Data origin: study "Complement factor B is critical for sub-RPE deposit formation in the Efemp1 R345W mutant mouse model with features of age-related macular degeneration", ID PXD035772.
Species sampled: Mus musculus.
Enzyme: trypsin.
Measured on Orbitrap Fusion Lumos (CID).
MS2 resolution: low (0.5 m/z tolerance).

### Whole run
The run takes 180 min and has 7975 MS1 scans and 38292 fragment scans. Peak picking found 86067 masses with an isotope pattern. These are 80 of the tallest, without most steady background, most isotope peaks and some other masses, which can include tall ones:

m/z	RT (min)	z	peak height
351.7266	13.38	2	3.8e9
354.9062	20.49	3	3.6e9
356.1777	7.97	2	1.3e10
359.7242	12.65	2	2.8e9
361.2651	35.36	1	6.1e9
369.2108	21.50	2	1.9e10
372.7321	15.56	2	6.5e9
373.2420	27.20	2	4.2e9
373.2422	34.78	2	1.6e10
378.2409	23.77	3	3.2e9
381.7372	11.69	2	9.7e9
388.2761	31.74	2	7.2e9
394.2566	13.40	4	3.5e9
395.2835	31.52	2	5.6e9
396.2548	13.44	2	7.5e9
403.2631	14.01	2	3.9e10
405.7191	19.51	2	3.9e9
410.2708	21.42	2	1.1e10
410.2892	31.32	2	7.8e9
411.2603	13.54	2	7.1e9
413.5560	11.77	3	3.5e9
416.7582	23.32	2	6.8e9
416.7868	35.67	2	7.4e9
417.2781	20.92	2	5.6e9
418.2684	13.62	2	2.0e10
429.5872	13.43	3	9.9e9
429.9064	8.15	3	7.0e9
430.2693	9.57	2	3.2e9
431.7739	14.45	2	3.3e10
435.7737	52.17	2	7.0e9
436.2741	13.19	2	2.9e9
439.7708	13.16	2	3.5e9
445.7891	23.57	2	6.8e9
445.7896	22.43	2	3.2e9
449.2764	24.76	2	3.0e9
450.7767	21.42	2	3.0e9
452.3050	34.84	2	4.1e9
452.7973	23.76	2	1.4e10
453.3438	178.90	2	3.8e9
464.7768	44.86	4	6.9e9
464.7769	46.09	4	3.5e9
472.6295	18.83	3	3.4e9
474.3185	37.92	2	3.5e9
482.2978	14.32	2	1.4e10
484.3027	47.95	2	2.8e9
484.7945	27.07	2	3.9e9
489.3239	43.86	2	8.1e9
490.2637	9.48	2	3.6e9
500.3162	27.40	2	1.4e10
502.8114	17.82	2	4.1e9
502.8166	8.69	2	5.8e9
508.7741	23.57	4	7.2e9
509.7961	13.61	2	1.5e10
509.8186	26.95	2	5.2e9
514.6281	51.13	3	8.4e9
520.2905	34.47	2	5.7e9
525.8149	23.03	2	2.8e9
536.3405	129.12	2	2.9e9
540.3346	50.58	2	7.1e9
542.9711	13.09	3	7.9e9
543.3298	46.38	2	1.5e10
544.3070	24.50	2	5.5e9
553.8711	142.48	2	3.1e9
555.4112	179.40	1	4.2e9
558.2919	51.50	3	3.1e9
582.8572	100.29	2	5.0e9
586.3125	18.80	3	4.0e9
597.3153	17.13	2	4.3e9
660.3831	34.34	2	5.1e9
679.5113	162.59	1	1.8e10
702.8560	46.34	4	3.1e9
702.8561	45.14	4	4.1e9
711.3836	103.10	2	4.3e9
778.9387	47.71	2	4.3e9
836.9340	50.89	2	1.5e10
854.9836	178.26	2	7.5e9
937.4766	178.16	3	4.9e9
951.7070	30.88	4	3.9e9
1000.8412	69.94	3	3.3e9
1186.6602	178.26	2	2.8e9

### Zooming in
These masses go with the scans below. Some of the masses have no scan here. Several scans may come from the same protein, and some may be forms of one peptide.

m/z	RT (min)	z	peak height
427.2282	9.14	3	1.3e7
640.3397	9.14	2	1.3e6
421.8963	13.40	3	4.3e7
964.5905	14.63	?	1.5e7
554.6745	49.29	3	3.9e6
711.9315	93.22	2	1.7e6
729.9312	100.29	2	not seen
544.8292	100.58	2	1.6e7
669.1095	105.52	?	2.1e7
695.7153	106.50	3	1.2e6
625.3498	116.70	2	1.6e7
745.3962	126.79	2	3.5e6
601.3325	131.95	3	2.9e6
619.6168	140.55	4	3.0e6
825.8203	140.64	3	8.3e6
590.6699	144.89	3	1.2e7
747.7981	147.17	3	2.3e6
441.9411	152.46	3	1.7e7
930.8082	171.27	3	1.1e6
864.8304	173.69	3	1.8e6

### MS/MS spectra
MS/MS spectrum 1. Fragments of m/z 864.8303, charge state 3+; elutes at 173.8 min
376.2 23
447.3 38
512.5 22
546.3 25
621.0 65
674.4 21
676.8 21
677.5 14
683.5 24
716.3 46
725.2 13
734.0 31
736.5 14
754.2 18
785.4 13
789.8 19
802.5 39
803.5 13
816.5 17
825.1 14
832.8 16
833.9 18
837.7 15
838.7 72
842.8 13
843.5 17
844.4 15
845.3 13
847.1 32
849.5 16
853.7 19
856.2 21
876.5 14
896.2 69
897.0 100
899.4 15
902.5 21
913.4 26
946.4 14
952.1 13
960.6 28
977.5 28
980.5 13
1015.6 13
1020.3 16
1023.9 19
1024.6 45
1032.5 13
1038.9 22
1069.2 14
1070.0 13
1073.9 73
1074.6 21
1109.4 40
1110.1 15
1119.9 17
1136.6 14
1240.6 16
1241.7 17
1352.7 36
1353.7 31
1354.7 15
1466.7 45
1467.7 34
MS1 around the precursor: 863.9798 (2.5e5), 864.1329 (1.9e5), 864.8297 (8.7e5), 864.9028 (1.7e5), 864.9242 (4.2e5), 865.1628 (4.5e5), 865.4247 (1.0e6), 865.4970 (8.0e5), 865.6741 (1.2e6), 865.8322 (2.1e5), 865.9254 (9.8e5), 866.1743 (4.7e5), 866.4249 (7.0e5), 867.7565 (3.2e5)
Best match: (+229.16)-LHTTLLDITDPQNVQQVAK(+229.16), very strong, 99%
Source protein: Retinol dehydrogenase 5 (Rdh5, O55240)
Marked peaks:
376.2 23 (y1)
447.3 38 (y2)
512.5 22 (b7++)
546.3 25 (y3)
621.0 65 (y9++)
674.4 21 (y4)
676.8 21 (b10++)
677.5 14 (unknown)
683.5 24 (unknown)
716.3 46 (b11-H2O++)
725.2 13 (unknown)
734.0 31 (unknown)
736.5 14 (unknown)
754.2 18 (unknown)
785.4 13 (y12++)
789.8 19 (unknown)
802.5 39 (y5)
803.5 13 (y5 M+1)
816.5 17 (unknown)
825.1 14 (unknown)
832.8 16 (unknown)
833.9 18 (y13-H2O++)
837.7 15 (unknown)
838.7 72 (unknown)
842.8 13 (y13++)
843.5 17 (unknown)
844.4 15 (unknown)
845.3 13 (unknown)
847.1 32 (unknown)
849.5 16 (unknown)
853.7 19 (unknown)
856.2 21 (unknown)
876.5 14 (unknown)
896.2 69 (b14++)
897.0 100 (unknown)
899.4 15 (y14++)
902.5 21 (unknown)
913.4 26 (unknown)
946.4 14 (unknown)
952.1 13 (unknown)
960.6 28 (unknown)
977.5 28 (unknown)
980.5 13 (unknown)
1015.6 13 (y7)
1020.3 16 (unknown)
1023.9 19 (unknown)
1024.6 45 (unknown)
1032.5 13 (unknown)
1038.9 22 (unknown)
1069.2 14 (unknown)
1070.0 13 (unknown)
1073.9 73 (b17++)
1074.6 21 (unknown)
1109.4 40 (b18++)
1110.1 15 (unknown)
1119.9 17 (unknown)
1136.6 14 (b8)
1240.6 16 (y9)
1241.7 17 (unknown)
1352.7 36 (b10)
1353.7 31 (b10 M+1)
1354.7 15 (unknown)
1466.7 45 (unknown)
1467.7 34 (unknown)

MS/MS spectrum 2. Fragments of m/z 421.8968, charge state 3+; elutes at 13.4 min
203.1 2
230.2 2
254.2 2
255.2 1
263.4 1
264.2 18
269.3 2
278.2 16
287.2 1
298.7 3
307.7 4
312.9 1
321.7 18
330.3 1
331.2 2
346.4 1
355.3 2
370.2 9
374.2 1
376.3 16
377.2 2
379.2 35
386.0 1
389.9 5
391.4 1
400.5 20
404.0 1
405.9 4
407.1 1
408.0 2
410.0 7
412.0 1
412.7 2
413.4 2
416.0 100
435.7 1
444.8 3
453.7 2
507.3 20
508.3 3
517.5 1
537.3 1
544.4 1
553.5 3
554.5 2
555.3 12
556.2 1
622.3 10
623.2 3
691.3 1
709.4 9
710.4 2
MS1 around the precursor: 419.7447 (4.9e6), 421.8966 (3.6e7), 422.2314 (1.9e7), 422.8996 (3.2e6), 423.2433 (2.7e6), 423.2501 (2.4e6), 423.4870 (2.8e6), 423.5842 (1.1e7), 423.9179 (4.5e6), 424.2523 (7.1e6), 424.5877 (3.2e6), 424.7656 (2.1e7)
Best match: (+229.16)-TSHSDMK(+229.16), very strong, 98%
Source protein: Transcriptional repressor p66 alpha (Gatad2a, Q8CHY6)
Marked peaks:
203.1 2 (unknown)
230.2 2 (unknown)
254.2 2 (unknown)
255.2 1 (unknown)
263.4 1 (unknown)
264.2 18 (unknown)
269.3 2 (unknown)
278.2 16 (b3++)
287.2 1 (unknown)
298.7 3 (unknown)
307.7 4 (unknown)
312.9 1 (unknown)
321.7 18 (b4++)
330.3 1 (unknown)
331.2 2 (unknown)
346.4 1 (unknown)
355.3 2 (unknown)
370.2 9 (b5-H2O++)
374.2 1 (unknown)
376.3 16 (y1)
377.2 2 (y1 M+1)
379.2 35 (b5++)
386.0 1 (unknown)
389.9 5 (unknown)
391.4 1 (unknown)
400.5 20 (unknown)
404.0 1 (unknown)
405.9 4 (unknown)
407.1 1 (unknown)
408.0 2 (unknown)
410.0 7 (unknown)
412.0 1 (unknown)
412.7 2 (unknown)
413.4 2 (unknown)
416.0 100 (precursor-H2O+++)
435.7 1 (unknown)
444.8 3 (b6++)
453.7 2 (unknown)
507.3 20 (y2)
508.3 3 (y2 M+1)
517.5 1 (unknown)
537.3 1 (unknown)
544.4 1 (unknown)
553.5 3 (unknown)
554.5 2 (unknown)
555.3 12 (b3)
556.2 1 (b3 M+1)
622.3 10 (y3)
623.2 3 (y3 M+1)
691.3 1 (unknown)
709.4 9 (y4)
710.4 2 (y4 M+1)

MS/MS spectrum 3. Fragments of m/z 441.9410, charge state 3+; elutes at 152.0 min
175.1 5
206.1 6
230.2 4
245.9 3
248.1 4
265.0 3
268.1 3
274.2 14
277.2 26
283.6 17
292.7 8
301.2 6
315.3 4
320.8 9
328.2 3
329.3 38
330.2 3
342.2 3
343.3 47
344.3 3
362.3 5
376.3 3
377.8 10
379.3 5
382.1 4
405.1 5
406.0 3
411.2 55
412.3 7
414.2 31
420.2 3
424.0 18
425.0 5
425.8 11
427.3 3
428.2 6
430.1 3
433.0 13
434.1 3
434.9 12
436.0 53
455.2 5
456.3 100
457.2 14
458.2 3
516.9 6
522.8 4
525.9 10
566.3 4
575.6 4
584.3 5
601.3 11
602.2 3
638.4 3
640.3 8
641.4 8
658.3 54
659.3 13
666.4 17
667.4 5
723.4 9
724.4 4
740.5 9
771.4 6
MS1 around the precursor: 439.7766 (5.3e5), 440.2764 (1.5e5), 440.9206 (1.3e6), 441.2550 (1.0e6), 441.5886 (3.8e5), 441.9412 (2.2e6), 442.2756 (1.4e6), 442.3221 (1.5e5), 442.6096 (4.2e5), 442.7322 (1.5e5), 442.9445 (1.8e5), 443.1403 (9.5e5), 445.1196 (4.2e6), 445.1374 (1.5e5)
Best match: (+229.16)-LIPLGW(+3.99)HVR, strong, 90%
Source protein: Retinoschisin (Rs1, Q9Z1L4)
Marked peaks:
175.1 5 (y1)
206.1 6 (unknown)
230.2 4 (unknown)
245.9 3 (unknown)
248.1 4 (unknown)
265.0 3 (unknown)
268.1 3 (unknown)
274.2 14 (y2)
277.2 26 (b3++)
283.6 17 (unknown)
292.7 8 (unknown)
301.2 6 (y4++)
315.3 4 (a1)
320.8 9 (unknown)
328.2 3 (unknown)
329.3 38 (unknown)
330.2 3 (unknown)
342.2 3 (unknown)
343.3 47 (b1)
344.3 3 (unknown)
362.3 5 (b5++)
376.3 3 (unknown)
377.8 10 (unknown)
379.3 5 (unknown)
382.1 4 (unknown)
405.1 5 (unknown)
406.0 3 (unknown)
411.2 55 (y3)
412.3 7 (y3 M+1)
414.2 31 (unknown)
420.2 3 (unknown)
424.0 18 (unknown)
425.0 5 (unknown)
425.8 11 (unknown)
427.3 3 (unknown)
428.2 6 (unknown)
430.1 3 (unknown)
433.0 13 (unknown)
434.1 3 (unknown)
434.9 12 (y7++)
436.0 53 (precursor-H2O+++)
455.2 5 (unknown)
456.3 100 (b2)
457.2 14 (unknown)
458.2 3 (unknown)
516.9 6 (unknown)
522.8 4 (unknown)
525.9 10 (b7++)
566.3 4 (unknown)
575.6 4 (unknown)
584.3 5 (unknown)
601.3 11 (y4)
602.2 3 (y4 M+1)
638.4 3 (unknown)
640.3 8 (unknown)
641.4 8 (unknown)
658.3 54 (y5)
659.3 13 (y5 M+1)
666.4 17 (b4)
667.4 5 (b4 M+1)
723.4 9 (b5)
724.4 4 (b5 M+1)
740.5 9 (unknown)
771.4 6 (y6)

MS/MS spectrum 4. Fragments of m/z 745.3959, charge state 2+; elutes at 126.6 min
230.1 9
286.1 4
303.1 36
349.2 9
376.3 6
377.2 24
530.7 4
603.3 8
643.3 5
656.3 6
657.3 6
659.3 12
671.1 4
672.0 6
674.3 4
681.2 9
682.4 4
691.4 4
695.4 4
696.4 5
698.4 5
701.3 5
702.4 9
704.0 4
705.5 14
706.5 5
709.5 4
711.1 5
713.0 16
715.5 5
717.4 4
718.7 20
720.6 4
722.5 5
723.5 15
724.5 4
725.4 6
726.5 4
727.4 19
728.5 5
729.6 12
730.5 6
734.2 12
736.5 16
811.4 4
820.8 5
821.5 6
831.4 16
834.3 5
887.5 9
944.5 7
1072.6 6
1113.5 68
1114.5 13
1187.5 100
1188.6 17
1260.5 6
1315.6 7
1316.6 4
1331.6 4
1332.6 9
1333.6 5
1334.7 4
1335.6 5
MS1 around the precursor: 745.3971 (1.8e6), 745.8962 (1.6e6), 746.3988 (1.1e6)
Best match: (+229.16)-FPEVELQDQR, very strong, 99%
Source protein: Isoform 1 of Serine/threonine-protein kinase B-raf (Braf, P28028-1)
Marked peaks:
230.1 9 (unknown)
286.1 4 (y2-NH3)
303.1 36 (y2)
349.2 9 (a1)
376.3 6 (unknown)
377.2 24 (b1)
530.7 4 (unknown)
603.3 8 (b3)
643.3 5 (unknown)
656.3 6 (unknown)
657.3 6 (unknown)
659.3 12 (y5)
671.1 4 (unknown)
672.0 6 (unknown)
674.3 4 (a4)
681.2 9 (unknown)
682.4 4 (unknown)
691.4 4 (unknown)
695.4 4 (unknown)
696.4 5 (unknown)
698.4 5 (unknown)
701.3 5 (unknown)
702.4 9 (b4)
704.0 4 (unknown)
705.5 14 (unknown)
706.5 5 (unknown)
709.5 4 (unknown)
711.1 5 (unknown)
713.0 16 (unknown)
715.5 5 (unknown)
717.4 4 (unknown)
718.7 20 (unknown)
720.6 4 (unknown)
722.5 5 (unknown)
723.5 15 (unknown)
724.5 4 (unknown)
725.4 6 (unknown)
726.5 4 (unknown)
727.4 19 (unknown)
728.5 5 (unknown)
729.6 12 (unknown)
730.5 6 (unknown)
734.2 12 (unknown)
736.5 16 (precursor-H2O++)
811.4 4 (unknown)
820.8 5 (unknown)
821.5 6 (unknown)
831.4 16 (b5)
834.3 5 (unknown)
887.5 9 (y7)
944.5 7 (b6)
1072.6 6 (b7)
1113.5 68 (y9)
1114.5 13 (y9 M+1)
1187.5 100 (b8)
1188.6 17 (b8 M+1)
1260.5 6 (unknown)
1315.6 7 (b9)
1316.6 4 (b9 M+1)
1331.6 4 (unknown)
1332.6 9 (unknown)
1333.6 5 (unknown)
1334.7 4 (unknown)
1335.6 5 (unknown)

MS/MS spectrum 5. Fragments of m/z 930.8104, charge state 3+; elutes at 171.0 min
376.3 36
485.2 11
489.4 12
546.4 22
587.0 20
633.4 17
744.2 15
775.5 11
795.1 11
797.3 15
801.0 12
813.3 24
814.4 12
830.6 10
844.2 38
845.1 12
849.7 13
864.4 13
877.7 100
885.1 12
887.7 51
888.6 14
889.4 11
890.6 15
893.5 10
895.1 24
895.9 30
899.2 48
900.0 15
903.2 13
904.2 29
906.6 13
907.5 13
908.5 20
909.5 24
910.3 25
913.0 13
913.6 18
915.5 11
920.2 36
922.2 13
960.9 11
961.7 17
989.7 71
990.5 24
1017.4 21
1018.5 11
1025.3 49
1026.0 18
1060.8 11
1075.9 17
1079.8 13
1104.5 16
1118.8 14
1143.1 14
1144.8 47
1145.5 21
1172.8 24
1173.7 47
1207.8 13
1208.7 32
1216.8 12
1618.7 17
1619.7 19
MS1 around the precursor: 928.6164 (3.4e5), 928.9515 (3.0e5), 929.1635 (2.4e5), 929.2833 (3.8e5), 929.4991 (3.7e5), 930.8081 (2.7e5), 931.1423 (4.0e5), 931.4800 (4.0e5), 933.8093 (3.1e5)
Best match: (+42.01)-ASASSGPAAAGFSSLDAGAPAGTAAASGIK(+229.16), very strong, 99%
Source protein: Phosphatidylinositol 4-phosphate 5-kinase type-1 alpha (Pip5k1a, P70182)
Marked peaks:
376.3 36 (y1)
485.2 11 (b6-H2O)
489.4 12 (y2)
546.4 22 (y3)
587.0 20 (y11++)
633.4 17 (y4)
744.2 15 (y15++)
775.5 11 (y6)
795.1 11 (unknown)
797.3 15 (unknown)
801.0 12 (unknown)
813.3 24 (b10)
814.4 12 (b10 M+1)
830.6 10 (unknown)
844.2 38 (y17++)
845.1 12 (unknown)
849.7 13 (unknown)
864.4 13 (unknown)
877.7 100 (unknown)
885.1 12 (b21-H2O++)
887.7 51 (y18++)
888.6 14 (unknown)
889.4 11 (unknown)
890.6 15 (unknown)
893.5 10 (unknown)
895.1 24 (unknown)
895.9 30 (unknown)
899.2 48 (unknown)
900.0 15 (unknown)
903.2 13 (unknown)
904.2 29 (unknown)
906.6 13 (unknown)
907.5 13 (unknown)
908.5 20 (unknown)
909.5 24 (unknown)
910.3 25 (unknown)
913.0 13 (unknown)
913.6 18 (b22-H2O++)
915.5 11 (unknown)
920.2 36 (unknown)
922.2 13 (unknown)
960.9 11 (unknown)
961.7 17 (unknown)
989.7 71 (y20++)
990.5 24 (unknown)
1017.4 21 (b12)
1018.5 11 (b12 M+1)
1025.3 49 (y21++)
1026.0 18 (unknown)
1060.8 11 (y22++)
1075.9 17 (unknown)
1079.8 13 (b26++)
1104.5 16 (b13)
1118.8 14 (unknown)
1143.1 14 (unknown)
1144.8 47 (y24++)
1145.5 21 (unknown)
1172.8 24 (y11)
1173.7 47 (unknown)
1207.8 13 (unknown)
1208.7 32 (unknown)
1216.8 12 (y26++)
1618.7 17 (b19)
1619.7 19 (b19 M+1)

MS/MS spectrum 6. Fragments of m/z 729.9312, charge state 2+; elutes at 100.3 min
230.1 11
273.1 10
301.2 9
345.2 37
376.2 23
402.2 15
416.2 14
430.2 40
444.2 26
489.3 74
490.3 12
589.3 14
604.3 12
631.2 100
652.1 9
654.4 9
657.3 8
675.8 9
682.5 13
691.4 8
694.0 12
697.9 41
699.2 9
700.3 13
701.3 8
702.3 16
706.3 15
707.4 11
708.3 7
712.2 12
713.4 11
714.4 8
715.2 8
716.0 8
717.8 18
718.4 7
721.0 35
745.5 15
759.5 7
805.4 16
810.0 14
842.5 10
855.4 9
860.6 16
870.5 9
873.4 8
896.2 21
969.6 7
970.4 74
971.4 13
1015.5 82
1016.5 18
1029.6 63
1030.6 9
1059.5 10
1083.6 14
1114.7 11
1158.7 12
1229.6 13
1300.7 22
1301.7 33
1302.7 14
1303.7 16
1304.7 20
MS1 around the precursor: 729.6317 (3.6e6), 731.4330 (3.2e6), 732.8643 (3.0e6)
Best match: (+229.16)-DVPISEVNK(+229.16), very strong, 99%
Source protein: Phosphatidylinositol N-acetylglucosaminyltransferase subunit P (Pigp, Q9JHG1)
Marked peaks:
230.1 11 (unknown)
273.1 10 (unknown)
301.2 9 (unknown)
345.2 37 (b1)
376.2 23 (y1)
402.2 15 (unknown)
416.2 14 (a2)
430.2 40 (unknown)
444.2 26 (b2)
489.3 74 (unknown)
490.3 12 (y2)
589.3 14 (y3)
604.3 12 (unknown)
631.2 100 (unknown)
652.1 9 (unknown)
654.4 9 (b4)
657.3 8 (unknown)
675.8 9 (unknown)
682.5 13 (unknown)
691.4 8 (unknown)
694.0 12 (unknown)
697.9 41 (unknown)
699.2 9 (unknown)
700.3 13 (unknown)
701.3 8 (unknown)
702.3 16 (unknown)
706.3 15 (unknown)
707.4 11 (unknown)
708.3 7 (unknown)
712.2 12 (unknown)
713.4 11 (unknown)
714.4 8 (unknown)
715.2 8 (unknown)
716.0 8 (unknown)
717.8 18 (unknown)
718.4 7 (y4)
721.0 35 (precursor-H2O++)
745.5 15 (unknown)
759.5 7 (unknown)
805.4 16 (y5)
810.0 14 (unknown)
842.5 10 (unknown)
855.4 9 (unknown)
860.6 16 (unknown)
870.5 9 (b6)
873.4 8 (unknown)
896.2 21 (unknown)
969.6 7 (b7)
970.4 74 (unknown)
971.4 13 (unknown)
1015.5 82 (y7)
1016.5 18 (y7 M+1)
1029.6 63 (unknown)
1030.6 9 (unknown)
1059.5 10 (unknown)
1083.6 14 (b8)
1114.7 11 (y8)
1158.7 12 (unknown)
1229.6 13 (unknown)
1300.7 22 (unknown)
1301.7 33 (unknown)
1302.7 14 (unknown)
1303.7 16 (unknown)
1304.7 20 (unknown)

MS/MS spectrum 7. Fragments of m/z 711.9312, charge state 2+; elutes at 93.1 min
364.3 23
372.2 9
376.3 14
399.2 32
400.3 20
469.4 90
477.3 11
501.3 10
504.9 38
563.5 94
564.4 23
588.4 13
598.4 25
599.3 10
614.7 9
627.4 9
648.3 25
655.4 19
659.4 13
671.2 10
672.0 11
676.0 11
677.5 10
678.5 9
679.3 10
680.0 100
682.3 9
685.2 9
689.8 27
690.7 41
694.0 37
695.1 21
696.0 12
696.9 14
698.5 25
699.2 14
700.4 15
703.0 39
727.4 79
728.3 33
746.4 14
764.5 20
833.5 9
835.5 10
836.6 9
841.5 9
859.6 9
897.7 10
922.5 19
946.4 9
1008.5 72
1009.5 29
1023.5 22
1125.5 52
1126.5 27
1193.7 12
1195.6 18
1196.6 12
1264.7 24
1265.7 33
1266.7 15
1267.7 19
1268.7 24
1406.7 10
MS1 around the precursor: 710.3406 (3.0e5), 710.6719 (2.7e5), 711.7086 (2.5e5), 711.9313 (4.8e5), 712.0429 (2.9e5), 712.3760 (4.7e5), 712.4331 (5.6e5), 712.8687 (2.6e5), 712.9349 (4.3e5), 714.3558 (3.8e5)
Best match: (+229.16)-GLTSASLSTK(+229.16), very strong, 99%
Source protein: Pituitary homeobox 2 (Pitx2, P97474)
Marked peaks:
364.3 23 (unknown)
372.2 9 (a2)
376.3 14 (y1)
399.2 32 (unknown)
400.3 20 (unknown)
469.4 90 (unknown)
477.3 11 (y2)
501.3 10 (b3)
504.9 38 (unknown)
563.5 94 (unknown)
564.4 23 (unknown)
588.4 13 (b4)
598.4 25 (unknown)
599.3 10 (unknown)
614.7 9 (unknown)
627.4 9 (unknown)
648.3 25 (unknown)
655.4 19 (unknown)
659.4 13 (b5)
671.2 10 (unknown)
672.0 11 (unknown)
676.0 11 (unknown)
677.5 10 (y4)
678.5 9 (unknown)
679.3 10 (unknown)
680.0 100 (unknown)
682.3 9 (unknown)
685.2 9 (unknown)
689.8 27 (unknown)
690.7 41 (unknown)
694.0 37 (unknown)
695.1 21 (unknown)
696.0 12 (unknown)
696.9 14 (unknown)
698.5 25 (unknown)
699.2 14 (unknown)
700.4 15 (unknown)
703.0 39 (precursor-H2O++)
727.4 79 (unknown)
728.3 33 (unknown)
746.4 14 (b6)
764.5 20 (y5)
833.5 9 (unknown)
835.5 10 (y6)
836.6 9 (unknown)
841.5 9 (b7-H2O)
859.6 9 (b7)
897.7 10 (unknown)
922.5 19 (y7)
946.4 9 (b8)
1008.5 72 (unknown)
1009.5 29 (unknown)
1023.5 22 (y8)
1125.5 52 (unknown)
1126.5 27 (unknown)
1193.7 12 (unknown)
1195.6 18 (unknown)
1196.6 12 (unknown)
1264.7 24 (unknown)
1265.7 33 (unknown)
1266.7 15 (unknown)
1267.7 19 (unknown)
1268.7 24 (unknown)
1406.7 10 (unknown)

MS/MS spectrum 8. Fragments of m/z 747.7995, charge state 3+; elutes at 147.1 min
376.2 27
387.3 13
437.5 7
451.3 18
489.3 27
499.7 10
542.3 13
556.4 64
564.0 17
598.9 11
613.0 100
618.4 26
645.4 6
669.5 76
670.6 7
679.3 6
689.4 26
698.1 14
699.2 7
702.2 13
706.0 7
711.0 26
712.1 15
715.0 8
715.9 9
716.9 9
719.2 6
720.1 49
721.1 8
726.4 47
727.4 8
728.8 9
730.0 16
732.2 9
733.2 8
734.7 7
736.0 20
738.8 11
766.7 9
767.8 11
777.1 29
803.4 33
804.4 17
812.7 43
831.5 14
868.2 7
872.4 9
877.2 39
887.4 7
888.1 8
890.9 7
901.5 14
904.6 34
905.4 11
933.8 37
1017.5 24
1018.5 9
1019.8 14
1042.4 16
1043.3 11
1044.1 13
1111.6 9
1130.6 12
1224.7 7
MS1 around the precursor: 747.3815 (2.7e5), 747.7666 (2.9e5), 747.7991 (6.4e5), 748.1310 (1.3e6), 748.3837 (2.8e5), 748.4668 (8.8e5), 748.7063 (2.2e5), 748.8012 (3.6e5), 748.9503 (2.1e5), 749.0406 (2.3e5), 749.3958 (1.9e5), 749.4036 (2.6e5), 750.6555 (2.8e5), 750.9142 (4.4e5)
Best match: (+229.16)-K(+229.16)GEQPLLLTNAELK(+229.16), very strong, 99%
Source protein: Solute carrier family 22 member 23 (Slc22a23, Q3UHH2)
Marked peaks:
376.2 27 (y1)
387.3 13 (b3++)
437.5 7 (unknown)
451.3 18 (b4++)
489.3 27 (y2)
499.7 10 (b5++)
542.3 13 (unknown)
556.4 64 (b6++)
564.0 17 (unknown)
598.9 11 (unknown)
613.0 100 (b7++)
618.4 26 (y3)
645.4 6 (unknown)
669.5 76 (b8++)
670.6 7 (unknown)
679.3 6 (unknown)
689.4 26 (y4)
698.1 14 (unknown)
699.2 7 (unknown)
702.2 13 (unknown)
706.0 7 (unknown)
711.0 26 (b9-H2O++)
712.1 15 (unknown)
715.0 8 (unknown)
715.9 9 (unknown)
716.9 9 (unknown)
719.2 6 (unknown)
720.1 49 (b9++)
721.1 8 (unknown)
726.4 47 (unknown)
727.4 8 (unknown)
728.8 9 (unknown)
730.0 16 (unknown)
732.2 9 (unknown)
733.2 8 (unknown)
734.7 7 (y11++)
736.0 20 (unknown)
738.8 11 (unknown)
766.7 9 (unknown)
767.8 11 (unknown)
777.1 29 (b10++)
803.4 33 (y5)
804.4 17 (y5 M+1)
812.7 43 (b11++)
831.5 14 (unknown)
868.2 7 (unknown)
872.4 9 (unknown)
877.2 39 (b12++)
887.4 7 (y6-NH3)
888.1 8 (unknown)
890.9 7 (unknown)
901.5 14 (b4)
904.6 34 (y6)
905.4 11 (y6 M+1)
933.8 37 (b13++)
1017.5 24 (y7)
1018.5 9 (y7 M+1)
1019.8 14 (unknown)
1042.4 16 (unknown)
1043.3 11 (unknown)
1044.1 13 (unknown)
1111.6 9 (b6)
1130.6 12 (y8)
1224.7 7 (b7)

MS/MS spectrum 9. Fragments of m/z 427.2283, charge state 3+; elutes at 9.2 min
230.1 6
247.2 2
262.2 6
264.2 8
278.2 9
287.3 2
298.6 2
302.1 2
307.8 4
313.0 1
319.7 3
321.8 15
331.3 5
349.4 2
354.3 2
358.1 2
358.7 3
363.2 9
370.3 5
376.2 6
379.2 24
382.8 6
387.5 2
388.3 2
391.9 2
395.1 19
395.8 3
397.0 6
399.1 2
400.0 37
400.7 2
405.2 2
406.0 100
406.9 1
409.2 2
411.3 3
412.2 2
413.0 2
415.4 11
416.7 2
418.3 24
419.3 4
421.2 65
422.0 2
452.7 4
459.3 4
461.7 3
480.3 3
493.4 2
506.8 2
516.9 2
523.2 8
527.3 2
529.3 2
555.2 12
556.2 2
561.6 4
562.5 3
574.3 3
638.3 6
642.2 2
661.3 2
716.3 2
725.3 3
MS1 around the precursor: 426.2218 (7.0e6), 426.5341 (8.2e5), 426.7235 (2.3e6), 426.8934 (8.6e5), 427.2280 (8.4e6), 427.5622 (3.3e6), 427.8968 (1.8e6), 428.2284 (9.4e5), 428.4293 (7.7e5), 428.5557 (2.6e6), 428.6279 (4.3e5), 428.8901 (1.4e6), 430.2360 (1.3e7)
Against scan 2, this peptide measures about 15.99 Da heavier. The peaks in common include scan 2's b3, b3++, b4++, b5++ and y1. Shifted by that mass: scan 2's y2 to 523.2, y3 to 638.3, y4 to 725.3.
Best match: (+229.16)-TSHSDM(+15.99)K(+229.16), very strong, 99%
Source protein: Transcriptional repressor p66 alpha (Gatad2a, Q8CHY6)
Marked peaks:
230.1 6 (unknown)
247.2 2 (unknown)
262.2 6 (unknown)
264.2 8 (unknown)
278.2 9 (b3++)
287.3 2 (unknown)
298.6 2 (unknown)
302.1 2 (unknown)
307.8 4 (unknown)
313.0 1 (unknown)
319.7 3 (unknown)
321.8 15 (b4++)
331.3 5 (b1)
349.4 2 (unknown)
354.3 2 (unknown)
358.1 2 (unknown)
358.7 3 (unknown)
363.2 9 (y4++)
370.3 5 (unknown)
376.2 6 (y1)
379.2 24 (b5++)
382.8 6 (unknown)
387.5 2 (unknown)
388.3 2 (unknown)
391.9 2 (unknown)
395.1 19 (unknown)
395.8 3 (unknown)
397.0 6 (unknown)
399.1 2 (unknown)
400.0 37 (unknown)
400.7 2 (unknown)
405.2 2 (unknown)
406.0 100 (unknown)
406.9 1 (unknown)
409.2 2 (unknown)
411.3 3 (unknown)
412.2 2 (unknown)
413.0 2 (unknown)
415.4 11 (unknown)
416.7 2 (unknown)
418.3 24 (b2)
419.3 4 (b2 M+1)
421.2 65 (precursor-H2O+++)
422.0 2 (unknown)
452.7 4 (unknown)
459.3 4 (unknown)
461.7 3 (unknown)
480.3 3 (unknown)
493.4 2 (unknown)
506.8 2 (unknown)
516.9 2 (unknown)
523.2 8 (y2)
527.3 2 (a3)
529.3 2 (unknown)
555.2 12 (b3)
556.2 2 (b3 M+1)
561.6 4 (unknown)
562.5 3 (unknown)
574.3 3 (unknown)
638.3 6 (y3)
642.2 2 (unknown)
661.3 2 (unknown)
716.3 2 (unknown)
725.3 3 (y4)

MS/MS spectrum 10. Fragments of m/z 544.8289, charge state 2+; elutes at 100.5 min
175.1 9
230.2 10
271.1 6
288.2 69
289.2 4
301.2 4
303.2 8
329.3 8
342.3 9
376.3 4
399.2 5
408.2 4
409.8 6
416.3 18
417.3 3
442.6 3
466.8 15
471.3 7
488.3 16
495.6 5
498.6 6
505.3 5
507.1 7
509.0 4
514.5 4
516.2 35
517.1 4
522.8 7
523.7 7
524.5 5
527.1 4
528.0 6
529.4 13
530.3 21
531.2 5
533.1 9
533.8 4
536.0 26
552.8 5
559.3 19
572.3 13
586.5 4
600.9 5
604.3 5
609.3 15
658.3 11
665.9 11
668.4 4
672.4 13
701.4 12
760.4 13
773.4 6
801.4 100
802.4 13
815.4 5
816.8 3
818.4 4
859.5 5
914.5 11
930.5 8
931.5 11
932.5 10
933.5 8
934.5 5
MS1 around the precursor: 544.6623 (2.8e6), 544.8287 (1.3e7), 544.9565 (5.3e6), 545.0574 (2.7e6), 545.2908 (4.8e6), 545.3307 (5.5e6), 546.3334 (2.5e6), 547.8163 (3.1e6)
Best match: (+229.16)-VTEIELR, strong, 95%
Source protein: Cleavage and polyadenylation specificity factor subunit 2 (Cpsf2, O35218)
Marked peaks:
175.1 9 (y1)
230.2 10 (unknown)
271.1 6 (y2-NH3)
288.2 69 (y2)
289.2 4 (unknown)
301.2 4 (a1)
303.2 8 (unknown)
329.3 8 (b1)
342.3 9 (unknown)
376.3 4 (unknown)
399.2 5 (y3-H2O)
408.2 4 (unknown)
409.8 6 (unknown)
416.3 18 (unknown)
417.3 3 (y3)
442.6 3 (unknown)
466.8 15 (unknown)
471.3 7 (unknown)
488.3 16 (unknown)
495.6 5 (unknown)
498.6 6 (unknown)
505.3 5 (unknown)
507.1 7 (unknown)
509.0 4 (unknown)
514.5 4 (unknown)
516.2 35 (unknown)
517.1 4 (unknown)
522.8 7 (unknown)
523.7 7 (unknown)
524.5 5 (unknown)
527.1 4 (unknown)
528.0 6 (unknown)
529.4 13 (unknown)
530.3 21 (y4)
531.2 5 (y4 M+1)
533.1 9 (unknown)
533.8 4 (unknown)
536.0 26 (precursor-H2O++)
552.8 5 (unknown)
559.3 19 (b3)
572.3 13 (unknown)
586.5 4 (unknown)
600.9 5 (unknown)
604.3 5 (unknown)
609.3 15 (unknown)
658.3 11 (unknown)
665.9 11 (unknown)
668.4 4 (unknown)
672.4 13 (b4)
701.4 12 (unknown)
760.4 13 (y6)
773.4 6 (a5)
801.4 100 (b5)
802.4 13 (b5 M+1)
815.4 5 (unknown)
816.8 3 (unknown)
818.4 4 (unknown)
859.5 5 (unknown)
914.5 11 (b6)
930.5 8 (unknown)
931.5 11 (unknown)
932.5 10 (unknown)
933.5 8 (unknown)
934.5 5 (unknown)

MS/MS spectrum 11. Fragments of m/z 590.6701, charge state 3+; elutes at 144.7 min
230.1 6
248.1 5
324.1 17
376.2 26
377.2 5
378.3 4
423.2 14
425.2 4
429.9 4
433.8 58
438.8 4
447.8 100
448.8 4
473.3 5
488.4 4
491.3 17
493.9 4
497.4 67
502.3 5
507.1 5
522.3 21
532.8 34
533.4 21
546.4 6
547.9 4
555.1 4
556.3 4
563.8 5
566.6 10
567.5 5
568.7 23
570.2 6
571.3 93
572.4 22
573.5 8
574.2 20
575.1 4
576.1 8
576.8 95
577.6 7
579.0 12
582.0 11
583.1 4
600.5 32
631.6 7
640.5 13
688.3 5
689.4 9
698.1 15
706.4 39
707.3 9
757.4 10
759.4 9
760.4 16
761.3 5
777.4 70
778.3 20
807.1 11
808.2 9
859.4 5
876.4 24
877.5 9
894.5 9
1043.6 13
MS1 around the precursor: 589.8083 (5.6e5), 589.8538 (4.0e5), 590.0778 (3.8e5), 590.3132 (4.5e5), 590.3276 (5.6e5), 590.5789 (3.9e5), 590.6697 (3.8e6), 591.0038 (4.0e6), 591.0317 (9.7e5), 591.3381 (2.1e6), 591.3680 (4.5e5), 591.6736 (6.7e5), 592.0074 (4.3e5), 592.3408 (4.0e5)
Best match: (+229.16)-ILDWHVANTDK(+229.16), very strong, 99%
Source protein: Transaldolase (Taldo1, Q93092)
Marked peaks:
230.1 6 (unknown)
248.1 5 (unknown)
324.1 17 (unknown)
376.2 26 (y1)
377.2 5 (y1 M+1)
378.3 4 (unknown)
423.2 14 (unknown)
425.2 4 (unknown)
429.9 4 (unknown)
433.8 58 (unknown)
438.8 4 (unknown)
447.8 100 (b5++)
448.8 4 (unknown)
473.3 5 (y2-H2O)
488.4 4 (b6-H2O++)
491.3 17 (y2)
493.9 4 (unknown)
497.4 67 (b6++)
502.3 5 (unknown)
507.1 5 (unknown)
522.3 21 (unknown)
532.8 34 (b7++)
533.4 21 (unknown)
546.4 6 (unknown)
547.9 4 (unknown)
555.1 4 (unknown)
556.3 4 (unknown)
563.8 5 (unknown)
566.6 10 (unknown)
567.5 5 (unknown)
568.7 23 (unknown)
570.2 6 (unknown)
571.3 93 (b3)
572.4 22 (b3 M+1)
573.5 8 (unknown)
574.2 20 (y3-H2O)
575.1 4 (y3-H2O M+1)
576.1 8 (unknown)
576.8 95 (unknown)
577.6 7 (unknown)
579.0 12 (unknown)
582.0 11 (unknown)
583.1 4 (unknown)
600.5 32 (y8++)
631.6 7 (unknown)
640.5 13 (b9++)
688.3 5 (unknown)
689.4 9 (unknown)
698.1 15 (b10++)
706.4 39 (y4)
707.3 9 (y4 M+1)
757.4 10 (b4)
759.4 9 (y5-H2O)
760.4 16 (unknown)
761.3 5 (unknown)
777.4 70 (y5)
778.3 20 (y5 M+1)
807.1 11 (unknown)
808.2 9 (unknown)
859.4 5 (y6-NH3)
876.4 24 (y6)
877.5 9 (y6 M+1)
894.5 9 (b5)
1043.6 13 (unknown)

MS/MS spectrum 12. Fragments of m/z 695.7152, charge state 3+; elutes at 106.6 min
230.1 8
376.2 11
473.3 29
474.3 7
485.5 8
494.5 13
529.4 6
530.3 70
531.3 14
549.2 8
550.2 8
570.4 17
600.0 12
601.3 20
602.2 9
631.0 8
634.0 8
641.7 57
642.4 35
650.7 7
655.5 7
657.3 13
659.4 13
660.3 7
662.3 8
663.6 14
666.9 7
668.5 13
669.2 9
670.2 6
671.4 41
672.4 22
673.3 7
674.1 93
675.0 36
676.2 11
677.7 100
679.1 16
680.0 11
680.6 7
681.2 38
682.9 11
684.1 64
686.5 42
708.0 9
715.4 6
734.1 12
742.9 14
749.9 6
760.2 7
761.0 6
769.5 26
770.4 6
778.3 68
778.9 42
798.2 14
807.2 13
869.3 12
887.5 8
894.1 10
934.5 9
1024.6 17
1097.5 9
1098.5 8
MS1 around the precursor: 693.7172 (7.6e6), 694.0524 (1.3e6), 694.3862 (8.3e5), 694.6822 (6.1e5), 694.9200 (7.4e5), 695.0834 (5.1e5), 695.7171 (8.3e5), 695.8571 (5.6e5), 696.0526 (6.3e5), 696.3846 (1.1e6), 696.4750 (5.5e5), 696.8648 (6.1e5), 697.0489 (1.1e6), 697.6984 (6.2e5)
Best match: (+229.16)-LNITPNSGATGN(+0.98)NAGPK(+229.16), moderate, 80%; else (+229.16)-LNITPNSGATGNN(+0.98)AGPK(+229.16), very weak, 15%
The fragments leave the site open.
Source protein: Protein NDRG1 (Ndrg1, Q62433)
Marked peaks for the first candidate:
230.1 8 (unknown)
376.2 11 (y1)
473.3 29 (y2)
474.3 7 (y2 M+1)
485.5 8 (unknown)
494.5 13 (unknown)
529.4 6 (unknown)
530.3 70 (y3)
531.3 14 (y3 M+1)
549.2 8 (b9++)
550.2 8 (unknown)
570.4 17 (b3)
600.0 12 (b10++)
601.3 20 (y4)
602.2 9 (unknown)
631.0 8 (unknown)
634.0 8 (unknown)
641.7 57 (unknown)
642.4 35 (unknown)
650.7 7 (unknown)
655.5 7 (unknown)
657.3 13 (unknown)
659.4 13 (y12++)
660.3 7 (unknown)
662.3 8 (unknown)
663.6 14 (unknown)
666.9 7 (unknown)
668.5 13 (unknown)
669.2 9 (unknown)
670.2 6 (unknown)
671.4 41 (b4)
672.4 22 (b4 M+1)
673.3 7 (unknown)
674.1 93 (unknown)
675.0 36 (unknown)
676.2 11 (unknown)
677.7 100 (unknown)
679.1 16 (unknown)
680.0 11 (unknown)
680.6 7 (unknown)
681.2 38 (unknown)
682.9 11 (unknown)
684.1 64 (unknown)
686.5 42 (unknown)
708.0 9 (y13++)
715.4 6 (y5)
734.1 12 (unknown)
742.9 14 (b13++)
749.9 6 (unknown)
760.2 7 (unknown)
761.0 6 (unknown)
769.5 26 (b14-H2O++)
770.4 6 (unknown)
778.3 68 (b14++)
778.9 42 (unknown)
798.2 14 (unknown)
807.2 13 (b15++)
869.3 12 (unknown)
887.5 8 (y7)
894.1 10 (unknown)
934.5 9 (unknown)
1024.6 17 (unknown)
1097.5 9 (b9)
1098.5 8 (unknown)

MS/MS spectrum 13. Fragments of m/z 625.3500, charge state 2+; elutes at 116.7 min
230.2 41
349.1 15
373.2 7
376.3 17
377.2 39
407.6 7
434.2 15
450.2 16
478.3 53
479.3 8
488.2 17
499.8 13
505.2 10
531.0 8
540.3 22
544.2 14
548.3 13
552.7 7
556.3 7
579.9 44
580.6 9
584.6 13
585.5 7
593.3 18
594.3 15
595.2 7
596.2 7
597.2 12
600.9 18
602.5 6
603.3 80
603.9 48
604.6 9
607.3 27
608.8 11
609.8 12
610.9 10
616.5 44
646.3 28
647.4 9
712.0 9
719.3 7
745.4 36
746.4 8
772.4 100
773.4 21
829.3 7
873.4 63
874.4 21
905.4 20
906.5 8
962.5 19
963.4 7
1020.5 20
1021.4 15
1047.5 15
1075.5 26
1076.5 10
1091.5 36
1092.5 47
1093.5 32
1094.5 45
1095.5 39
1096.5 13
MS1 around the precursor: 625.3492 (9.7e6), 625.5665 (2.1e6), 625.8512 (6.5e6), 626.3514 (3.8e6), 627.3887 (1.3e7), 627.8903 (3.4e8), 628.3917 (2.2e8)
Best match: (+229.16)-FTPAVC(+57.02)GLR, very strong, 99%
Source protein: Isoform 2 of Latent-transforming growth factor beta-binding protein 4 (Ltbp4, Q8K4G1-2) (or a close relative)
Marked peaks:
230.2 41 (unknown)
349.1 15 (a1)
373.2 7 (unknown)
376.3 17 (unknown)
377.2 39 (b1)
407.6 7 (unknown)
434.2 15 (unknown)
450.2 16 (a2)
478.3 53 (b2)
479.3 8 (b2 M+1)
488.2 17 (y4-NH3)
499.8 13 (unknown)
505.2 10 (y4)
531.0 8 (unknown)
540.3 22 (unknown)
544.2 14 (unknown)
548.3 13 (unknown)
552.7 7 (unknown)
556.3 7 (unknown)
579.9 44 (unknown)
580.6 9 (unknown)
584.6 13 (unknown)
585.5 7 (unknown)
593.3 18 (unknown)
594.3 15 (unknown)
595.2 7 (unknown)
596.2 7 (unknown)
597.2 12 (unknown)
600.9 18 (unknown)
602.5 6 (unknown)
603.3 80 (unknown)
603.9 48 (unknown)
604.6 9 (unknown)
607.3 27 (unknown)
608.8 11 (unknown)
609.8 12 (unknown)
610.9 10 (unknown)
616.5 44 (precursor-H2O++)
646.3 28 (b4)
647.4 9 (b4 M+1)
712.0 9 (unknown)
719.3 7 (unknown)
745.4 36 (b5)
746.4 8 (b5 M+1)
772.4 100 (y7)
773.4 21 (y7 M+1)
829.3 7 (unknown)
873.4 63 (y8)
874.4 21 (y8 M+1)
905.4 20 (b6)
906.5 8 (b6 M+1)
962.5 19 (b7)
963.4 7 (b7 M+1)
1020.5 20 (unknown)
1021.4 15 (unknown)
1047.5 15 (a8)
1075.5 26 (b8)
1076.5 10 (b8 M+1)
1091.5 36 (unknown)
1092.5 47 (unknown)
1093.5 32 (unknown)
1094.5 45 (unknown)
1095.5 39 (unknown)
1096.5 13 (unknown)

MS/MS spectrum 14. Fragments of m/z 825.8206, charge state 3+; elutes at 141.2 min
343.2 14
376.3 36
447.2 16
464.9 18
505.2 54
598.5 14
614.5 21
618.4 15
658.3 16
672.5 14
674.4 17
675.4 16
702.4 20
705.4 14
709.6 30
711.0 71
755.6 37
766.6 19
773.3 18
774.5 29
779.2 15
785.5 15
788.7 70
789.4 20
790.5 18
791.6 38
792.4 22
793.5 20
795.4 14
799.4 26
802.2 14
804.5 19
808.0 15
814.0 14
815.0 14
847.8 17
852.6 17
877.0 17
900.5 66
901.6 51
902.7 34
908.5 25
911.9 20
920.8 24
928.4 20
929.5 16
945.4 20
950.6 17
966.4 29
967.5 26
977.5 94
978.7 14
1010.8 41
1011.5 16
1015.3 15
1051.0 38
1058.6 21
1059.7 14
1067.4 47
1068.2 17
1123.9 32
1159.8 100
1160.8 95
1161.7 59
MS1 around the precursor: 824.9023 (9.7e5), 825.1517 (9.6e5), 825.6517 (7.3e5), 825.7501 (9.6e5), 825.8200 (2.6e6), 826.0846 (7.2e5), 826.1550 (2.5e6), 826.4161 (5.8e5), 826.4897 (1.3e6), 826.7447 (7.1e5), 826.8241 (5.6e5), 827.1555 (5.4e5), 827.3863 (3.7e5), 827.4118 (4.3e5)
Best match: (+229.16)-LISETTAIC(+57.02)K(+229.16)PEQVAK(+229.16), very strong, 99%
Source protein: 3-ketodihydrosphingosine reductase (Kdsr, Q6GV12)
Marked peaks:
343.2 14 (b1)
376.3 36 (y1)
447.2 16 (y2)
464.9 18 (unknown)
505.2 54 (unknown)
598.5 14 (unknown)
614.5 21 (unknown)
618.4 15 (unknown)
658.3 16 (unknown)
672.5 14 (b4)
674.4 17 (y4)
675.4 16 (unknown)
702.4 20 (unknown)
705.4 14 (unknown)
709.6 30 (y8++)
711.0 71 (unknown)
755.6 37 (unknown)
766.6 19 (unknown)
773.3 18 (b5)
774.5 29 (unknown)
779.2 15 (unknown)
785.5 15 (y5-H2O)
788.7 70 (b10++)
789.4 20 (unknown)
790.5 18 (unknown)
791.6 38 (unknown)
792.4 22 (unknown)
793.5 20 (unknown)
795.4 14 (unknown)
799.4 26 (unknown)
802.2 14 (unknown)
804.5 19 (unknown)
808.0 15 (unknown)
814.0 14 (unknown)
815.0 14 (unknown)
847.8 17 (unknown)
852.6 17 (unknown)
877.0 17 (unknown)
900.5 66 (y6)
901.6 51 (unknown)
902.7 34 (unknown)
908.5 25 (unknown)
911.9 20 (unknown)
920.8 24 (unknown)
928.4 20 (unknown)
929.5 16 (unknown)
945.4 20 (b7)
950.6 17 (unknown)
966.4 29 (unknown)
967.5 26 (unknown)
977.5 94 (unknown)
978.7 14 (unknown)
1010.8 41 (y14++)
1011.5 16 (unknown)
1015.3 15 (b14++)
1051.0 38 (b15++)
1058.6 21 (b8)
1059.7 14 (b8 M+1)
1067.4 47 (y15++)
1068.2 17 (unknown)
1123.9 32 (unknown)
1159.8 100 (unknown)
1160.8 95 (unknown)
1161.7 59 (unknown)

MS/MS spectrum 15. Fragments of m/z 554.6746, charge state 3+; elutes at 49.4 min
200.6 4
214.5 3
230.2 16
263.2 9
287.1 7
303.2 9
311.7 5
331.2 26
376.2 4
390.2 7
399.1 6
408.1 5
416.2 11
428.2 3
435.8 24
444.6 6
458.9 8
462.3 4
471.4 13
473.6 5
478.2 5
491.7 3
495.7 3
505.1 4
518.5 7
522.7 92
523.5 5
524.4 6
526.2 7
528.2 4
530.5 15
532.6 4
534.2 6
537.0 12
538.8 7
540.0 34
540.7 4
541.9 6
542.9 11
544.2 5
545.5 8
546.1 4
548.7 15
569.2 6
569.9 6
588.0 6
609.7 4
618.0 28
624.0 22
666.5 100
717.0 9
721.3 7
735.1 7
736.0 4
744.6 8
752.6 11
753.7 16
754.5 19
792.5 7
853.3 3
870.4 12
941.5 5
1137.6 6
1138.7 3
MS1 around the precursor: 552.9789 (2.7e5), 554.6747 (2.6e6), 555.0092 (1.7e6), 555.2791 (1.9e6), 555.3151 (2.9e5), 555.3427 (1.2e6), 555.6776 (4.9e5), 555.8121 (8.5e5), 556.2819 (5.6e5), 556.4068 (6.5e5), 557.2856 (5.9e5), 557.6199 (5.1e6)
Best match: (+229.16)-TPPPVAPK(+229.16)PGSR, very strong, 99%
Source protein: Synaptopodin 2-like protein (Synpo2l, Q8BWB1)
Marked peaks:
200.6 4 (unknown)
214.5 3 (unknown)
230.2 16 (unknown)
263.2 9 (b3++)
287.1 7 (unknown)
303.2 9 (a1)
311.7 5 (unknown)
331.2 26 (b1)
376.2 4 (unknown)
390.2 7 (unknown)
399.1 6 (y4-NH3)
408.1 5 (unknown)
416.2 11 (y4)
428.2 3 (b2)
435.8 24 (y6++)
444.6 6 (unknown)
458.9 8 (unknown)
462.3 4 (unknown)
471.4 13 (y7++)
473.6 5 (unknown)
478.2 5 (unknown)
491.7 3 (unknown)
495.7 3 (unknown)
505.1 4 (unknown)
518.5 7 (unknown)
522.7 92 (unknown)
523.5 5 (unknown)
524.4 6 (unknown)
526.2 7 (unknown)
528.2 4 (unknown)
530.5 15 (unknown)
532.6 4 (unknown)
534.2 6 (unknown)
537.0 12 (unknown)
538.8 7 (unknown)
540.0 34 (unknown)
540.7 4 (unknown)
541.9 6 (unknown)
542.9 11 (unknown)
544.2 5 (unknown)
545.5 8 (unknown)
546.1 4 (unknown)
548.7 15 (precursor-H2O+++)
569.2 6 (y9++)
569.9 6 (unknown)
588.0 6 (unknown)
609.7 4 (unknown)
618.0 28 (y10++)
624.0 22 (b8++)
666.5 100 (y11++)
717.0 9 (unknown)
721.3 7 (b5)
735.1 7 (unknown)
736.0 4 (unknown)
744.6 8 (b11++)
752.6 11 (unknown)
753.7 16 (unknown)
754.5 19 (unknown)
792.5 7 (b6)
853.3 3 (unknown)
870.4 12 (y6)
941.5 5 (y7)
1137.6 6 (y9)
1138.7 3 (y9 M+1)

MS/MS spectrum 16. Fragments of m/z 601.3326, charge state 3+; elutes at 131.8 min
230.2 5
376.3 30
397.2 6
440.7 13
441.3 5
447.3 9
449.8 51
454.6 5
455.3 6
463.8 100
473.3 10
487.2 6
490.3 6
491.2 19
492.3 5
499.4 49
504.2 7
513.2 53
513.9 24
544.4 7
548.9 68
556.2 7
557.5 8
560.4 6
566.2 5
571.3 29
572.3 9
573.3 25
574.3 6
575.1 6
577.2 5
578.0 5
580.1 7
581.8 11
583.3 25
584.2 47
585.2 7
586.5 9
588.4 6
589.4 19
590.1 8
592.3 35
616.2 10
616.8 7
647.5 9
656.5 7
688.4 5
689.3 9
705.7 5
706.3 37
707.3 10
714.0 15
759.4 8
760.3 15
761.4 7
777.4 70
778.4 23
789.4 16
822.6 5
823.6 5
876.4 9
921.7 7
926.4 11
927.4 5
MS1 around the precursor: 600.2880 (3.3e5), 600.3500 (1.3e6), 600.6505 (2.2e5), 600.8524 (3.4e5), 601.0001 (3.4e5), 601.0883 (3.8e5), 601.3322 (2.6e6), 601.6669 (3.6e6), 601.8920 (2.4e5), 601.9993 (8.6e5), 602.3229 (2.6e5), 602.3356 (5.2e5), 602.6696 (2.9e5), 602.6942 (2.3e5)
Against scan 11, the neutral mass is about 31.99 Da heavier. Recurring here: scan 11's b3, y1, y2, y4, y5 and y6. Moved by the same mass, divided by the ion's charge: that scan's b4 to 789.4, b5 to 926.4, b5++ to 463.8, b6++ to 513.2, b7++ to 548.9.
Best match: (+229.16)-ILDW(+31.99)HVANTDK(+229.16), strong, 90%
Source protein: Transaldolase (Taldo1, Q93092)
Marked peaks:
230.2 5 (unknown)
376.3 30 (y1)
397.2 6 (unknown)
440.7 13 (unknown)
441.3 5 (unknown)
447.3 9 (unknown)
449.8 51 (y9+++)
454.6 5 (unknown)
455.3 6 (unknown)
463.8 100 (b5++)
473.3 10 (y2-H2O)
487.2 6 (unknown)
490.3 6 (unknown)
491.2 19 (y2)
492.3 5 (y2 M+1)
499.4 49 (unknown)
504.2 7 (unknown)
513.2 53 (b6++)
513.9 24 (unknown)
544.4 7 (unknown)
548.9 68 (b7++)
556.2 7 (unknown)
557.5 8 (unknown)
560.4 6 (unknown)
566.2 5 (unknown)
571.3 29 (b3)
572.3 9 (b3 M+1)
573.3 25 (unknown)
574.3 6 (unknown)
575.1 6 (unknown)
577.2 5 (unknown)
578.0 5 (unknown)
580.1 7 (unknown)
581.8 11 (unknown)
583.3 25 (unknown)
584.2 47 (unknown)
585.2 7 (unknown)
586.5 9 (unknown)
588.4 6 (unknown)
589.4 19 (unknown)
590.1 8 (unknown)
592.3 35 (y3)
616.2 10 (y8++)
616.8 7 (unknown)
647.5 9 (b9-H2O++)
656.5 7 (b9++)
688.4 5 (y4-H2O)
689.3 9 (y4-NH3)
705.7 5 (unknown)
706.3 37 (y4)
707.3 10 (y4 M+1)
714.0 15 (b10++)
759.4 8 (y5-H2O)
760.3 15 (unknown)
761.4 7 (unknown)
777.4 70 (y5)
778.4 23 (y5 M+1)
789.4 16 (b4)
822.6 5 (unknown)
823.6 5 (unknown)
876.4 9 (y6)
921.7 7 (unknown)
926.4 11 (b5)
927.4 5 (b5 M+1)

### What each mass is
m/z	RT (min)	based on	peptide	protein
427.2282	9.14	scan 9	(+229.16)-TSHSDM(+15.99)K(+229.16)	Gatad2a
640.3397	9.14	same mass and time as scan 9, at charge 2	(+229.16)-TSHSDM(+15.99)K(+229.16)	Gatad2a
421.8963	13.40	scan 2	(+229.16)-TSHSDMK(+229.16)	Gatad2a
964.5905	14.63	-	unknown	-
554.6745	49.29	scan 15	(+229.16)-TPPPVAPK(+229.16)PGSR	Synpo2l
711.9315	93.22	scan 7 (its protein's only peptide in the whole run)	(+229.16)-GLTSASLSTK(+229.16)	Pitx2 (rests on one peptide)
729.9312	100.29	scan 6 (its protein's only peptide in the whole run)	(+229.16)-DVPISEVNK(+229.16)	Pigp (rests on one peptide)
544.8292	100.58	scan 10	(+229.16)-VTEIELR	Cpsf2
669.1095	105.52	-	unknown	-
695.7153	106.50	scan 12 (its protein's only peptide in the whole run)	(+229.16)-LNITPNSGATGN(+0.98)NAGPK(+229.16) (site uncertain)	Ndrg1 (rests on one peptide)
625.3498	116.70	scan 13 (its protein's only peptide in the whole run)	(+229.16)-FTPAVC(+57.02)GLR	Ltbp4 (or a close relative) (rests on one peptide)
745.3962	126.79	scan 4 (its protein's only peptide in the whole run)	(+229.16)-FPEVELQDQR	Braf (rests on one peptide)
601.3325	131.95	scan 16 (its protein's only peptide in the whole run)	(+229.16)-ILDW(+31.99)HVANTDK(+229.16)	Taldo1 (rests on one peptide)
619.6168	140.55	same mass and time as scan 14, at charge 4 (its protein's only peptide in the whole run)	(+229.16)-LISETTAIC(+57.02)K(+229.16)PEQVAK(+229.16)	Kdsr (rests on one peptide)
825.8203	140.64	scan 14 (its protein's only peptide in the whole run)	(+229.16)-LISETTAIC(+57.02)K(+229.16)PEQVAK(+229.16)	Kdsr (rests on one peptide)
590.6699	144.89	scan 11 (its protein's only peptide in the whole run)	(+229.16)-ILDWHVANTDK(+229.16)	Taldo1 (rests on one peptide)
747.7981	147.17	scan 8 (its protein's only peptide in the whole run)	(+229.16)-K(+229.16)GEQPLLLTNAELK(+229.16)	Slc22a23 (rests on one peptide)
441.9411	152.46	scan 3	(+229.16)-LIPLGW(+3.99)HVR	Rs1
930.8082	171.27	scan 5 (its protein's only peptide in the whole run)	(+42.01)-ASASSGPAAAGFSSLDAGAPAGTAAASGIK(+229.16)	Pip5k1a (rests on one peptide)
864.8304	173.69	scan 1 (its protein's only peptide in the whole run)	(+229.16)-LHTTLLDITDPQNVQQVAK(+229.16)	Rdh5 (rests on one peptide)